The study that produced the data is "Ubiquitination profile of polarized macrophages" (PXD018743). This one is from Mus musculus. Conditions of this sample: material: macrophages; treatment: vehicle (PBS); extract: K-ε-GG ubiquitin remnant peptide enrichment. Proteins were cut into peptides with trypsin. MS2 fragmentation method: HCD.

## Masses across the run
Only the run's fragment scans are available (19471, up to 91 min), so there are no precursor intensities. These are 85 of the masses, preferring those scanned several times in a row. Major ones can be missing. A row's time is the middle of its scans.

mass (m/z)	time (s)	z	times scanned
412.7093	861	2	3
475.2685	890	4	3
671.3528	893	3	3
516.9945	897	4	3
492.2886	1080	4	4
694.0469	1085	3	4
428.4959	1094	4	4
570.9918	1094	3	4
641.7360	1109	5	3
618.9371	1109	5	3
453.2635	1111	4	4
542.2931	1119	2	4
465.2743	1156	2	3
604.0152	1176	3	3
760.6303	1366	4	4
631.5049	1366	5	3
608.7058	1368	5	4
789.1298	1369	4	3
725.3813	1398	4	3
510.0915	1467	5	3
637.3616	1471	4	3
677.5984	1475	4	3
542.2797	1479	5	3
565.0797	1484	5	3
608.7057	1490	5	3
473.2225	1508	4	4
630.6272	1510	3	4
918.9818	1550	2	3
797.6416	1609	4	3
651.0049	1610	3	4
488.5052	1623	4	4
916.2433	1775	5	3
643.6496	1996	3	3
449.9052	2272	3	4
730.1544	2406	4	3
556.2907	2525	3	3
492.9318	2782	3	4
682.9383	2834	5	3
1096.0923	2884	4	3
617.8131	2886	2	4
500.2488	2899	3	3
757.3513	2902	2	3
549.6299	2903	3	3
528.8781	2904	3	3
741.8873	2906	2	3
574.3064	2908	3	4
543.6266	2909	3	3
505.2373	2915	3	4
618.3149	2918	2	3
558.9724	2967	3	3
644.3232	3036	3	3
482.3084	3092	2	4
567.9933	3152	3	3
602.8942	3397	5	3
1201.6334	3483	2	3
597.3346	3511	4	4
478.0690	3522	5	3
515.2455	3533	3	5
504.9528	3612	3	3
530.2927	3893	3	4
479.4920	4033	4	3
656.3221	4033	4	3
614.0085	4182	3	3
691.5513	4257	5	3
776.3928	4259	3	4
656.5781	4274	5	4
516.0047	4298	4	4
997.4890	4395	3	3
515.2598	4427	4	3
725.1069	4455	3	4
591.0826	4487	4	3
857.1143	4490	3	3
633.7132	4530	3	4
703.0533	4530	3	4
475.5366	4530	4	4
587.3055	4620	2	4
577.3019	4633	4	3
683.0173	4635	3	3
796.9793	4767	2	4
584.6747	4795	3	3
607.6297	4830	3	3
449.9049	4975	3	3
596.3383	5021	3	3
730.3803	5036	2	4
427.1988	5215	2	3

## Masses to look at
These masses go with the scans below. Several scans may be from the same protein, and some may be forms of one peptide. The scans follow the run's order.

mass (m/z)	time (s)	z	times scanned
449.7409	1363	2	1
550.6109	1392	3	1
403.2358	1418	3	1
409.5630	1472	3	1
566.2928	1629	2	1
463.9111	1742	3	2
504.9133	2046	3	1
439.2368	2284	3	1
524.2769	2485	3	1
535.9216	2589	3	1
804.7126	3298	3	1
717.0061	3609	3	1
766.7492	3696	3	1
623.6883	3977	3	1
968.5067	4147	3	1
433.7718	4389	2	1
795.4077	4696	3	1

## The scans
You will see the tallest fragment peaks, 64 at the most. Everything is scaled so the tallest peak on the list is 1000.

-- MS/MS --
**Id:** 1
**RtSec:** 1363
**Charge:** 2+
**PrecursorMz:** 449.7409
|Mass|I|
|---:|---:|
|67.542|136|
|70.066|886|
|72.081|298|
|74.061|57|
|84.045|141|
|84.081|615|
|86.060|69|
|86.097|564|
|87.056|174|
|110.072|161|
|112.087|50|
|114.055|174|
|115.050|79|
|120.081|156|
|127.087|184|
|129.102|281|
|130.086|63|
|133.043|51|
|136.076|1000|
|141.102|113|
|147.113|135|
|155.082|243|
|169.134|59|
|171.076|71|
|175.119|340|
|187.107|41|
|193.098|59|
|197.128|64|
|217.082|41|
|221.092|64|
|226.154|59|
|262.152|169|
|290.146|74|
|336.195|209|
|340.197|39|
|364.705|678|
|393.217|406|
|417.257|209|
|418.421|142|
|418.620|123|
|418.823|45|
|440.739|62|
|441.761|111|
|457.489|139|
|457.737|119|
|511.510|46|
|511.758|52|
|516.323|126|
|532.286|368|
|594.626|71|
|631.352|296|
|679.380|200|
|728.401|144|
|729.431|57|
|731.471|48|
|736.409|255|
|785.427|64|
Suggested sequence: (ac)-AGPVK(gg)DR, 0.99
From: Ribonuclease P protein subunit p21 (Rpp21, Q8R040)
Matched peaks: 70.066 immonium P, 72.081 immonium V, 86.060 a1, 112.087 immonium R-17, 114.055 b1, 171.076 b2, 175.119 y1, 290.146 y2, 364.705 y5^2+, 393.217 y6^2+, 440.739 prec-18^2+, 532.286 y3, 631.352 y4, 728.401 y5, 785.427 y6

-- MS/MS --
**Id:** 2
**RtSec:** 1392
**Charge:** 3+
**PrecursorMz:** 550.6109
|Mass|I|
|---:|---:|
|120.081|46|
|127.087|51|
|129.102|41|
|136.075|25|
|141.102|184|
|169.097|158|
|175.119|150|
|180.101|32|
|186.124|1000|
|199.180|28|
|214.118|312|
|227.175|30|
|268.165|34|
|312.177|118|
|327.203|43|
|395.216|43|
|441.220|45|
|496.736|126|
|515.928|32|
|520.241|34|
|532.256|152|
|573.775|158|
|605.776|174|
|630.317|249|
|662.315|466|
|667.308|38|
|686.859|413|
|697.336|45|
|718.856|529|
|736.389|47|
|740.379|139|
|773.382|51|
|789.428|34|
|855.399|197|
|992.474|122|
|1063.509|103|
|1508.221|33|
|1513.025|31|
Suggested sequence: NVILM(ox)AHDGK(gg)EHR, 0.99
From: WD repeat-containing protein 7 (Wdr7, Q920I9)
Matched peaks: 175.119 y1, 186.124 a2, 199.180 int IL-28, 214.118 b2, 227.175 int IL, 312.177 y2, 327.203 b3, 441.220 y3, 496.736 y7^2+, 532.256 y8^2+, 573.775 y9-64^2+, 605.776 y9^2+, 630.317 y10-64^2+, 662.315 y10^2+, 686.859 y11-64^2+, 718.856 y11^2+, 740.379 y5, 855.399 y6, 992.474 y7, 1063.509 y8

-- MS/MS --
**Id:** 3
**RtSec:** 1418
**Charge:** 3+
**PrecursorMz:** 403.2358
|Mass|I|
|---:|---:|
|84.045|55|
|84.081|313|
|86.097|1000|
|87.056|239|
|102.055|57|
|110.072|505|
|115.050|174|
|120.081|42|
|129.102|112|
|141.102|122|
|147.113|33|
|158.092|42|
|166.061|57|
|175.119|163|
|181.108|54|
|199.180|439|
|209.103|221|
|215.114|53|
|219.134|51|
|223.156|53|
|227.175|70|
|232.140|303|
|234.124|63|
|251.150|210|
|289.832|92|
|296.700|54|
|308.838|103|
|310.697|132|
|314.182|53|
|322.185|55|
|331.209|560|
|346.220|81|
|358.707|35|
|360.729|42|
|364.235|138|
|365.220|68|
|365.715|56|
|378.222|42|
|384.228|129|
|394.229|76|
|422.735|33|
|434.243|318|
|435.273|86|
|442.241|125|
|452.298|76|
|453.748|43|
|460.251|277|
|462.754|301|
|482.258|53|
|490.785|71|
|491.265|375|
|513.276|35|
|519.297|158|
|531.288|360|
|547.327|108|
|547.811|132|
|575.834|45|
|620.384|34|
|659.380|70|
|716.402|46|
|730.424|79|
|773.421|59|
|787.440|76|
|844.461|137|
Suggested sequence: LLHAK(gg)AEVGR, 0.99
From: WD repeat-containing protein 7 (Wdr7, Q920I9)
Matched peaks: 84.045 immonium E-18, 86.097 immonium L/I, 102.055 immonium E, 110.072 immonium H, 158.092 y1-17, 175.119 y1, 181.108 int HA-28, 199.180 a2, 209.103 int HA, 215.114 y2-17, 223.156 int LH-28, 227.175 b2, 232.140 y2, 251.150 int LH, 314.182 y3-17, 322.185 int LHA, 331.209 y3, 346.220 b3-18, 364.235 b3, 422.735 y7^2+, 435.273 b4, 442.241 y4-18, 460.251 y4, 482.258 y8-18^2+, 491.265 y8^2+, 513.276 y5-18, 531.288 y5, 547.811 y9^2+, 773.421 y6, 844.461 y7

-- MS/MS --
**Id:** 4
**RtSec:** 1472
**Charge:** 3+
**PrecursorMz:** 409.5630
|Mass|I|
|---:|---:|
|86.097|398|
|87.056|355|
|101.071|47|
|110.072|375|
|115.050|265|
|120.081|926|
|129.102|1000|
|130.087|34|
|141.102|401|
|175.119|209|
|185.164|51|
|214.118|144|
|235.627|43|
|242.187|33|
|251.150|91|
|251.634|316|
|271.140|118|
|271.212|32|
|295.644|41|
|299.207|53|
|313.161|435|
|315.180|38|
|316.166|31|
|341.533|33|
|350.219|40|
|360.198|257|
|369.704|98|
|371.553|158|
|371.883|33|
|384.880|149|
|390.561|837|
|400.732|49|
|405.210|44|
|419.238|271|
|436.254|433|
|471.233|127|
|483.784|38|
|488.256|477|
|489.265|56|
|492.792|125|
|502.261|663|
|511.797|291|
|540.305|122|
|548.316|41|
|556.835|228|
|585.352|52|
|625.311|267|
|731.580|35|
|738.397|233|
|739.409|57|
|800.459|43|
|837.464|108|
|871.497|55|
Suggested sequence: FK(gg)VLHQGQR, 0.99
From: LON peptidase N-terminal domain and RING finger protein 3 (Lonrf3, Q9D4H7)
Matched peaks: 86.097 immonium L/I, 101.071 immonium Q, 110.072 immonium H, 120.081 immonium F, 175.119 y1, 313.161 y5^2+, 350.219 int VLH, 360.198 y3, 369.704 y6^2+, 419.238 y7^2+, 471.233 y4-17, 488.256 y4, 540.305 y8^2+, 625.311 y5, 738.397 y6, 837.464 y7

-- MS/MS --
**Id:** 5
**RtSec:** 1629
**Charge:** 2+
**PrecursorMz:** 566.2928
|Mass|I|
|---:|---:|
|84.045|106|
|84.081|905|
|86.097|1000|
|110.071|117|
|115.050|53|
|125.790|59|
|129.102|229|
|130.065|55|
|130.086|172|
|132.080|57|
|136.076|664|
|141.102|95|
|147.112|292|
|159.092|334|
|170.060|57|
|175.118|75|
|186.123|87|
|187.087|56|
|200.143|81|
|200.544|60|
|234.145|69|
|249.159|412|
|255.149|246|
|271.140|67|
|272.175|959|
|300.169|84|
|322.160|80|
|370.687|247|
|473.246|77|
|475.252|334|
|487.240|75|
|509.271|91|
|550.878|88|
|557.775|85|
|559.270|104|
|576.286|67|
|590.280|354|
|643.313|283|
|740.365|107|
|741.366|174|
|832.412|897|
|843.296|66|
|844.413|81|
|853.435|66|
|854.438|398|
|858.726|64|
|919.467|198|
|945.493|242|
Suggested sequence: WIK(gg)DGPSSK, 0.99
From: Tensin-3 (Tns3, Q5SSZ5)
Matched peaks: 84.081 immonium K-17, 86.097 immonium L/I, 129.102 y1-18, 130.086 y1-17, 147.112 y1, 159.092 immonium W, 234.145 y2, 272.175 a2, 300.169 b2, 473.246 y8^2+, 475.252 y5, 557.775 prec-17^2+, 590.280 y6, 832.412 y7, 945.493 y8

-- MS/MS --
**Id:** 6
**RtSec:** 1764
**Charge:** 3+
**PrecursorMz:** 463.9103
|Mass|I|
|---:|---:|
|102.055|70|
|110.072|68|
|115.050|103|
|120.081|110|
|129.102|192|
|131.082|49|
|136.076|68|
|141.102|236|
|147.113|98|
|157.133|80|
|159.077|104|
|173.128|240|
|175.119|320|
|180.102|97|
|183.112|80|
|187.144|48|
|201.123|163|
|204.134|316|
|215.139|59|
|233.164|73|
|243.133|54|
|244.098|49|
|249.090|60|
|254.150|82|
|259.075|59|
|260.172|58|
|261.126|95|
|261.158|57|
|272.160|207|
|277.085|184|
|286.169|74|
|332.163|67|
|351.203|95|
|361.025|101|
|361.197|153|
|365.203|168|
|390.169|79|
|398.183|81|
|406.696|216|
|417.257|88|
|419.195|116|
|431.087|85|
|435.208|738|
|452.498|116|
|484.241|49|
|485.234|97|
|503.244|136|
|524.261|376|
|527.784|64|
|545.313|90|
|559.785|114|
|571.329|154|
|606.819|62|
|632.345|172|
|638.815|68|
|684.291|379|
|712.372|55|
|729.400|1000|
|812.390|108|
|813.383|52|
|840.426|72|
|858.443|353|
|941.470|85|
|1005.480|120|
Suggested sequence: ISALM(ox)EPSQK(gg)R, 0.99
From: Tensin-3 (Tns3, Q5SSZ5)
Matched peaks: 102.055 immonium E, 173.128 a2, 175.119 y1, 183.112 b2-18, 201.123 b2, 254.150 b3-18, 272.160 b3, 332.163 int ALM(ox), 365.203 y5^2+, 390.169 int LM(ox)E, 417.257 y2, 419.195 int SALM(ox), 503.244 y7^2+, 527.784 y8-64^2+, 545.313 y3, 559.785 y8^2+, 606.819 y10-64^2+, 632.345 y4, 638.815 y10^2+, 712.372 y5-17, 729.400 y5, 840.426 y6-18, 858.443 y6, 1005.480 y7

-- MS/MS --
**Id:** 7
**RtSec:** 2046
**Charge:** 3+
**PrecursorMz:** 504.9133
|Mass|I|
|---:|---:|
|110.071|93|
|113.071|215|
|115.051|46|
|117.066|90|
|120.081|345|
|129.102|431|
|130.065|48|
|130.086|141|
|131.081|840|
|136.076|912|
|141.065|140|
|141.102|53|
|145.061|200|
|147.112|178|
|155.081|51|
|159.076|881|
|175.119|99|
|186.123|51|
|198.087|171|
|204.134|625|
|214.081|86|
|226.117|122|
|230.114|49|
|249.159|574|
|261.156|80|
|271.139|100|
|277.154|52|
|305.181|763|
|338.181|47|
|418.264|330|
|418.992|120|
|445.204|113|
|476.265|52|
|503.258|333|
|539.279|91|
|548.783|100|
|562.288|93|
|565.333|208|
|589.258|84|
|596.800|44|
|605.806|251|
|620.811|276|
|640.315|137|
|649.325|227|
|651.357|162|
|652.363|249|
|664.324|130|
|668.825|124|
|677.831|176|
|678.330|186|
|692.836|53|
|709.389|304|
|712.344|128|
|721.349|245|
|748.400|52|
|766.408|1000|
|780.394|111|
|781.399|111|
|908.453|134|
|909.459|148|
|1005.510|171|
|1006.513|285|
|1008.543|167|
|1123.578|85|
Suggested sequence: ASGSSDK(gg)GGSFLTGK, 0.99
From: WD repeat-containing protein 7 (Wdr7, Q920I9)
Matched peaks: 115.051 int GG, 117.066 int SG-28, 120.081 immonium F, 129.102 y1-18, 130.086 y1-17, 131.081 a2, 141.065 b2-18, 145.061 int SG, 147.112 y1, 159.076 b2, 186.123 y2-18, 198.087 b3-18, 204.134 y2, 305.181 y3, 418.264 y4, 445.204 int SDK(gg), 562.288 y10^2+, 565.333 y5, 596.800 y11-18^2+, 605.806 y11^2+, 640.315 y12-18^2+, 649.325 y12^2+, 652.363 y6, 668.825 y13-18^2+, 677.831 y13^2+, 678.330 y13^2+ 13C, 709.389 y7, 712.344 y14-18^2+, 721.349 y14^2+, 748.400 y8-18, 766.408 y8, 1008.543 y9, 1123.578 y10

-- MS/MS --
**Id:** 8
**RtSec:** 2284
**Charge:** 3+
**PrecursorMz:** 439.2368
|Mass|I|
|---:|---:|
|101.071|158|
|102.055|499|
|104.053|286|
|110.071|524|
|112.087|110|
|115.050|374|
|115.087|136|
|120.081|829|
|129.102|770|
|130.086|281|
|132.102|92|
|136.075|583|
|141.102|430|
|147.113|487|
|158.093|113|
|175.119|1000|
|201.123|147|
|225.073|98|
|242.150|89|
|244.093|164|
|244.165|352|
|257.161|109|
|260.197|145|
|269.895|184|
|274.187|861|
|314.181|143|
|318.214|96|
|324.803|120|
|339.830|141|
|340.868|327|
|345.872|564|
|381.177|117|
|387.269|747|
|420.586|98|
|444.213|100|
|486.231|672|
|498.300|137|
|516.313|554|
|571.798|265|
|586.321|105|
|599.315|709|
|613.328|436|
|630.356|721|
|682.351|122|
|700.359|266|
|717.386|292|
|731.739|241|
Suggested sequence: K(gg)AGDLSNELVR, 0.99
From: Tensin-3 (Tns3, Q5SSZ5)
Matched peaks: 102.055 immonium E, 112.087 immonium R-17, 158.093 y1-17, 175.119 y1, 201.123 int LS, 244.093 int NE, 257.161 y2-17, 274.187 y2, 314.181 b2, 387.269 y3, 486.231 b4, 498.300 y4-18, 516.313 y4, 599.315 b5, 613.328 y5-17, 630.356 y5, 700.359 y6-17, 717.386 y6

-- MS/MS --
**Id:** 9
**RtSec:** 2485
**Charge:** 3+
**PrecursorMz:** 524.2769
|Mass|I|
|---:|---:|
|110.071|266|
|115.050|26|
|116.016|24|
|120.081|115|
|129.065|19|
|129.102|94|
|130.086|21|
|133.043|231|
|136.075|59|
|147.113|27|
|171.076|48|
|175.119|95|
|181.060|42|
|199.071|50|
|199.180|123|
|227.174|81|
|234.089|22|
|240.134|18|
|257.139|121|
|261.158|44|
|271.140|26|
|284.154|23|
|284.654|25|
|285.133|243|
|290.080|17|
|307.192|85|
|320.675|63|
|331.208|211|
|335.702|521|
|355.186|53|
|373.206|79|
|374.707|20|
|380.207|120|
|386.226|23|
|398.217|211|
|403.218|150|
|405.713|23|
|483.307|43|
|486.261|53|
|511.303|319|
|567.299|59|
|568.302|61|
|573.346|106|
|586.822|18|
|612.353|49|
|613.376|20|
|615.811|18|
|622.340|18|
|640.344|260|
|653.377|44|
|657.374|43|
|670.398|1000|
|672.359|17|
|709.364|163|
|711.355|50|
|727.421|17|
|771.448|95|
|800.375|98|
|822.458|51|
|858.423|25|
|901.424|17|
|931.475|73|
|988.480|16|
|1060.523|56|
Suggested sequence: HFLIEC(cam)TPK(gg)GVR, 0.99
From: Tensin-3 (Tns3, Q5SSZ5)
Matched peaks: 110.071 immonium H, 120.081 immonium F, 133.043 immonium C(cam), 175.119 y1, 199.180 int LI-28, 227.174 int LI, 257.139 a2, 261.158 int FL, 285.133 b2, 290.080 int EC(cam), 320.675 b5^2+, 331.208 y3, 335.702 y5^2+, 380.207 b3-18, 386.226 y6^2+, 398.217 b3, 483.307 a4, 511.303 b4, 573.346 y4, 612.353 a5, 640.344 b5, 653.377 y5-17, 670.398 y5, 771.448 y6, 800.375 b6, 901.424 b7, 931.475 y7, 1060.523 y8

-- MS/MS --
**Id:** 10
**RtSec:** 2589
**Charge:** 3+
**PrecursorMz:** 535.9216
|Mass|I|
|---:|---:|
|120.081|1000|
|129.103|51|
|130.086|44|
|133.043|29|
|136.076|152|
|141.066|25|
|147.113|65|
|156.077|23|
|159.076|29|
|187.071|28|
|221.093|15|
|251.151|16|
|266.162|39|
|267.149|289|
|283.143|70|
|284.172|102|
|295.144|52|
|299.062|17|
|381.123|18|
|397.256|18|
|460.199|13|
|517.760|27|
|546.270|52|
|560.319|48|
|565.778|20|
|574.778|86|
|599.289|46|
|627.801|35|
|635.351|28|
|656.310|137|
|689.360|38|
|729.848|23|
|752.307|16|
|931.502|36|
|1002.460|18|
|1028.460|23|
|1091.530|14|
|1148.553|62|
Suggested sequence: FFYGC(cam)K(gg)EYLHK, 0.99
From: WD repeat-containing protein 7 (Wdr7, Q920I9)
Matched peaks: 120.081 immonium F, 129.103 y1-18, 130.086 y1-17, 133.043 immonium C(cam), 136.076 immonium Y, 147.113 y1, 221.093 int YG, 251.151 int LH, 266.162 y2-18, 267.149 a2, 284.172 y2, 295.144 b2, 381.123 int YGC(cam), 397.256 y3, 460.199 int GC(cam)K(gg), 546.270 y7^2+, 560.319 y4, 565.778 y8-18^2+, 574.778 y8^2+, 656.310 y9^2+, 689.360 y5, 729.848 y10^2+, 931.502 y6, 1091.530 y7, 1148.553 y8

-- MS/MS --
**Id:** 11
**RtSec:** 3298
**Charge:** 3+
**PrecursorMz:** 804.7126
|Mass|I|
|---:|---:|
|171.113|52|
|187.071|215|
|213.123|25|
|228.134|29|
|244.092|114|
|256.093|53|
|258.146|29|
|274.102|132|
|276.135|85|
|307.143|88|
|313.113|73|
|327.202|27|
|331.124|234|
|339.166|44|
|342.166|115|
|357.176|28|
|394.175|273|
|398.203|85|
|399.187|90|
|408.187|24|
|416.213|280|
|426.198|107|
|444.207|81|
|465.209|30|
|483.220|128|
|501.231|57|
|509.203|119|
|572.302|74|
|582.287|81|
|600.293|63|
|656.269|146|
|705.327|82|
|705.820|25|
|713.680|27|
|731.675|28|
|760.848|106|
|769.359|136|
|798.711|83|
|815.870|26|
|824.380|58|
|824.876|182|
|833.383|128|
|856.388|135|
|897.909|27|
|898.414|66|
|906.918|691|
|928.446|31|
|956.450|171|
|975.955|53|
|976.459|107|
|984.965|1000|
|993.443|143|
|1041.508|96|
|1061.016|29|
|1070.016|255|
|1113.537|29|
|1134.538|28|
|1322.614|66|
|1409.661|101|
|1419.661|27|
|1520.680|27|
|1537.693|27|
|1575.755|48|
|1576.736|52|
Suggested sequence: SGEGLGVFQQSSK(gg)HSLFDSC(cam)K, 0.99
From: Solute carrier family 15 member 4 (Slc15a4, Q91W98)
Matched peaks: 171.113 int GL, 187.071 int GE, 228.134 int GLG, 244.092 int GEG, 256.093 b3-18, 274.102 b3, 276.135 int FQ, 307.143 y2, 313.113 b4-18, 327.202 int GLGV, 331.124 b4, 357.176 int GEGL, 394.175 y3, 416.213 a5, 426.198 b5-18, 444.207 b5, 483.220 b6-18, 501.231 b6, 509.203 y4, 572.302 a7, 582.287 b7-18, 600.293 b7, 656.269 y5, 705.327 y11^2+, 713.680 y18^3+, 760.848 y12-17^2+, 769.359 y6, 798.711 prec-18^3+, 824.380 y13-18^2+, 824.876 y13-17^2+, 833.383 y13^2+, 856.388 y7, 897.909 y14-18^2+, 898.414 y14-17^2+, 906.918 y14^2+, 956.450 y15^2+, 975.955 y16-18^2+, 976.459 y16-17^2+, 984.965 y16^2+, 993.443 y8, 1041.508 y17^2+, 1061.016 y18-18^2+, 1070.016 y18^2+, 1134.538 y19^2+, 1322.614 y10, 1409.661 y11, 1520.680 y12-17, 1537.693 y12

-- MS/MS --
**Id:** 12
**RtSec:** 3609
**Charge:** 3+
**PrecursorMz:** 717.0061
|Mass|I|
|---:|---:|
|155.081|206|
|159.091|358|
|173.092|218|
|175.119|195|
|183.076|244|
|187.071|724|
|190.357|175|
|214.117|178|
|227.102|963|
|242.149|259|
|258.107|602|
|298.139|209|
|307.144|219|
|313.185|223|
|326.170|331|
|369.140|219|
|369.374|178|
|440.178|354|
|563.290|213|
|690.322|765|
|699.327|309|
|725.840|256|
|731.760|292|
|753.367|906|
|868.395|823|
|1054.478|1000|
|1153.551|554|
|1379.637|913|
Suggested sequence: EAGEAAAVAPEVWDGFK(gg)C(cam)K, 0.90
From: LON peptidase N-terminal domain and RING finger protein 3 (Lonrf3, Q9D4H7)
Matched peaks: 159.091 immonium W, 173.092 a2, 183.076 b2-18, 187.071 int GE, 214.117 int AAA, 227.102 int PE, 242.149 int AAV, 258.107 b3, 298.139 int APE, 307.144 y2, 313.185 int AAAV, 326.170 int PEV, 369.140 b4-18, 440.178 b5-18, 690.322 y10^2+, 699.327 b8, 725.840 y11^2+, 753.367 y5, 868.395 y6, 1054.478 y7, 1153.551 y8, 1379.637 y10

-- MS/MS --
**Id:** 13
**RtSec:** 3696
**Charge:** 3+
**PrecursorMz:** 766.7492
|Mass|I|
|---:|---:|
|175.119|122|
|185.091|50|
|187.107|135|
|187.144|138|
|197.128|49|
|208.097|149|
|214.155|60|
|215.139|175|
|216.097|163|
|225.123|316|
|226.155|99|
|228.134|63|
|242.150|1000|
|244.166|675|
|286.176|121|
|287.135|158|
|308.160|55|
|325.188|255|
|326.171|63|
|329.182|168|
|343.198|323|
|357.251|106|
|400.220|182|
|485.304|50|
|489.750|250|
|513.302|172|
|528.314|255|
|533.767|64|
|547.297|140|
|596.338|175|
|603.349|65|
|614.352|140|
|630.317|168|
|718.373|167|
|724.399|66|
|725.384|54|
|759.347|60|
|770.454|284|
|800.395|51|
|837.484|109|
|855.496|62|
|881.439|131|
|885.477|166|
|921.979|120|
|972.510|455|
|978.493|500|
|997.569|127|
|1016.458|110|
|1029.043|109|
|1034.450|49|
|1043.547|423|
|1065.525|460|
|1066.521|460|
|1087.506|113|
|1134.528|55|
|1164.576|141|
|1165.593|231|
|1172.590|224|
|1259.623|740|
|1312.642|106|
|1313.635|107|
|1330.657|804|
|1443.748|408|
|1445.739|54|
Suggested sequence: LQTLATNLLASEASDK(gg)GNLPK, 0.99
From: WD repeat-containing protein 7 (Wdr7, Q920I9)
Matched peaks: 187.144 int TL-28, 197.128 int TL-18, 214.155 a2, 215.139 int TL, 216.097 int TN, 225.123 b2-17, 226.155 y2-18, 228.134 int NL, 242.150 b2, 244.166 y2, 286.176 int TLA, 287.135 int ATN, 325.188 b3-18, 326.171 b3-17, 329.182 int TNL, 343.198 b3, 357.251 y3, 400.220 int LATN, 528.314 y5, 630.317 y11^2+, 724.399 b7-18, 725.384 b7-17, 770.454 y6, 837.484 b8-18, 855.496 b8, 885.477 y7, 921.979 y17^2+, 972.510 y8, 1029.043 y19^2+, 1043.547 y9, 1172.590 y10, 1259.623 y11, 1312.642 y12-18, 1313.635 y12-17, 1330.657 y12, 1443.748 y13

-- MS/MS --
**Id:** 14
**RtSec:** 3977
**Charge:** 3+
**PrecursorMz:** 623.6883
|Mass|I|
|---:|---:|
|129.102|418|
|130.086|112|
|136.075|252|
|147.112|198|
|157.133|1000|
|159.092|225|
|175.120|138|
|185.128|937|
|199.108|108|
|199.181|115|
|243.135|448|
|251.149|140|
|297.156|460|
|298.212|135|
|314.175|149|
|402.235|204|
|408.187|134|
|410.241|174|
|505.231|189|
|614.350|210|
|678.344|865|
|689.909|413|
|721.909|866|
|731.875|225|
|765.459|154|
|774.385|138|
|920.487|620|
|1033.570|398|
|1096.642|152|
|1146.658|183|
Suggested sequence: IAIEPAQLLK(gg)GDIM(ox)VK, 0.99
From: Tensin-3 (Tns3, Q5SSZ5)
Matched peaks: 129.102 y1-18, 130.086 y1-17, 147.112 y1, 157.133 a2, 185.128 b2, 243.135 int IE, 297.156 int PAQ, 298.212 b3, 410.241 int PAQL, 614.350 y6-64, 678.344 y6, 689.909 y12-64^2+, 721.909 y12^2+, 765.459 int PAQLLK(gg), 920.487 y7, 1033.570 y8, 1146.658 y9

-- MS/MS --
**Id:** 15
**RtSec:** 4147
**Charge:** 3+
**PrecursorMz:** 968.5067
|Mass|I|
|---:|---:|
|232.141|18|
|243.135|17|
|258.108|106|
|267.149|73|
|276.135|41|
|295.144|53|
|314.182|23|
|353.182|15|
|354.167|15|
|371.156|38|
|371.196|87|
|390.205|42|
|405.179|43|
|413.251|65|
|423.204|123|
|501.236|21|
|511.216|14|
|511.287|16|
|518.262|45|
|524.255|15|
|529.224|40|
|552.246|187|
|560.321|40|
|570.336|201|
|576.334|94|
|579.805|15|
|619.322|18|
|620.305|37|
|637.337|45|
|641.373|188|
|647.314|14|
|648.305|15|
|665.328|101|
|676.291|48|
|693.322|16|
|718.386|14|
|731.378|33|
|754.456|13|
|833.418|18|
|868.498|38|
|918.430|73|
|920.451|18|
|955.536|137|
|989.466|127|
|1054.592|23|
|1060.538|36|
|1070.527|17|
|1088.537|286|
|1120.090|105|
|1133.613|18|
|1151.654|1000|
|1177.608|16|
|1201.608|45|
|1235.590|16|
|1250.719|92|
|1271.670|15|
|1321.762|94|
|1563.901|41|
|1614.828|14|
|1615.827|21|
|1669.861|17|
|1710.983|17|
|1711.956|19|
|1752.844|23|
Suggested sequence: FFQELPASDSAFK(gg)AVPVSNIAPAAVGR, 0.99
From: Pyridoxal-dependent decarboxylase domain-containing protein 1 (Pdxdc1, Q99K01)
Matched peaks: 232.141 y2, 243.135 int EL, 258.108 int QE, 267.149 a2, 276.135 int FQ, 295.144 b2, 314.182 y3-17, 371.156 int PASD, 405.179 int FQE, 413.251 int K(gg)AV, 423.204 b3, 511.287 int PVSNI, 518.262 int FQEL, 529.224 int PASDSA, 552.246 b4, 560.321 int FK(gg)AV, 570.336 y6, 576.334 y12^2+, 637.337 a5, 641.373 y7, 647.314 b5-18, 648.305 b5-17, 665.328 b5, 754.456 y8, 833.418 b7, 868.498 y9, 920.451 b8, 955.536 y10, 1054.592 y11, 1120.090 y22^2+, 1151.654 y12, 1250.719 y13, 1321.762 y14, 1563.901 y15, 1710.983 y16, 1752.844 b15

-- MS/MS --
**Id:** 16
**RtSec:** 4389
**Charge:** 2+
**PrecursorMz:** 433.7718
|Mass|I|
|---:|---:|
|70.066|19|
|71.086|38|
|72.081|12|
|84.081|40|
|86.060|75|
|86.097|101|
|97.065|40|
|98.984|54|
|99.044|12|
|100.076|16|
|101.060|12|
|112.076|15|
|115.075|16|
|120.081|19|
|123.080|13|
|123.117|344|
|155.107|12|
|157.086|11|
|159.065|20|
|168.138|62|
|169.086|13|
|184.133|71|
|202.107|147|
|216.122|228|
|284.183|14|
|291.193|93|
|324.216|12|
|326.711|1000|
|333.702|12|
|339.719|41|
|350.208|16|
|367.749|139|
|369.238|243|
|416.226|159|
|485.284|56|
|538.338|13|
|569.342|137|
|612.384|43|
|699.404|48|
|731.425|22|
Suggested sequence: none found

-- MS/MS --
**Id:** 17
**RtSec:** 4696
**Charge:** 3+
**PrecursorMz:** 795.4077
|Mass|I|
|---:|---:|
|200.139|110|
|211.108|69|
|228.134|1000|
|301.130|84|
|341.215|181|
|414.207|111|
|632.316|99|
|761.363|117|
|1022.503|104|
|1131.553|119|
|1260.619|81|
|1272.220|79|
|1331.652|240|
Suggested sequence: LNIWNIADIAEK(gg)QEADEGLK, 0.90
From: WD repeat-containing protein 7 (Wdr7, Q920I9)
Matched peaks: 200.139 a2, 211.108 b2-17, 228.134 b2, 301.130 int WN, 341.215 b3, 632.316 y6, 761.363 y7, 1022.503 y17^2+, 1131.553 y9, 1260.619 y10, 1331.652 y11

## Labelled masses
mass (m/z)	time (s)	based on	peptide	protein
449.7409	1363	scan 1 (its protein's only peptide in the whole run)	(ac)-AGPVK(gg)DR	Rpp21 (rests on one peptide)
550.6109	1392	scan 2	NVILM(ox)AHDGK(gg)EHR	Wdr7
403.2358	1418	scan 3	LLHAK(gg)AEVGR	Wdr7
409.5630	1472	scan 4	FK(gg)VLHQGQR	Lonrf3
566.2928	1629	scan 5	WIK(gg)DGPSSK	Tns3
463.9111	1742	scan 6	ISALM(ox)EPSQK(gg)R	Tns3
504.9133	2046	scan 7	ASGSSDK(gg)GGSFLTGK	Wdr7
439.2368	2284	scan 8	K(gg)AGDLSNELVR	Tns3
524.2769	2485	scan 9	HFLIEC(cam)TPK(gg)GVR	Tns3
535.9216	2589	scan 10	FFYGC(cam)K(gg)EYLHK	Wdr7
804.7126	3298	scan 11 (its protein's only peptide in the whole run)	SGEGLGVFQQSSK(gg)HSLFDSC(cam)K	Slc15a4 (rests on one peptide)
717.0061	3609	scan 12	EAGEAAAVAPEVWDGFK(gg)C(cam)K	Lonrf3
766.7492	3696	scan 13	LQTLATNLLASEASDK(gg)GNLPK	Wdr7
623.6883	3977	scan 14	IAIEPAQLLK(gg)GDIM(ox)VK	Tns3
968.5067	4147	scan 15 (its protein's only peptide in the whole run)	FFQELPASDSAFK(gg)AVPVSNIAPAAVGR	Pdxdc1 (rests on one peptide)
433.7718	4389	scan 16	no label	-
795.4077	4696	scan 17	LNIWNIADIAEK(gg)QEADEGLK	Wdr7

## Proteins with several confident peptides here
- Scans 2, 3, 7, 10, 13 and 17: 6 peptides of WD repeat-containing protein 7 (Wdr7, Q920I9). These scans cover residues 332-342, 353-372, 648-668, 723-737, 858-867 and 1474-1486 of its 1489 residues.
- Scans 4 and 12: 2 peptides of LON peptidase N-terminal domain and RING finger protein 3 (Lonrf3, Q9D4H7). These scans cover residues 142-160 and 629-637 of its 753 residues.
- Scans 5, 6, 8, 9 and 14: 5 peptides of Tensin-3 (Tns3, Q5SSZ5). These scans cover residues 148-158, 228-243, 1220-1242 and 1385-1393 of its 1440 residues.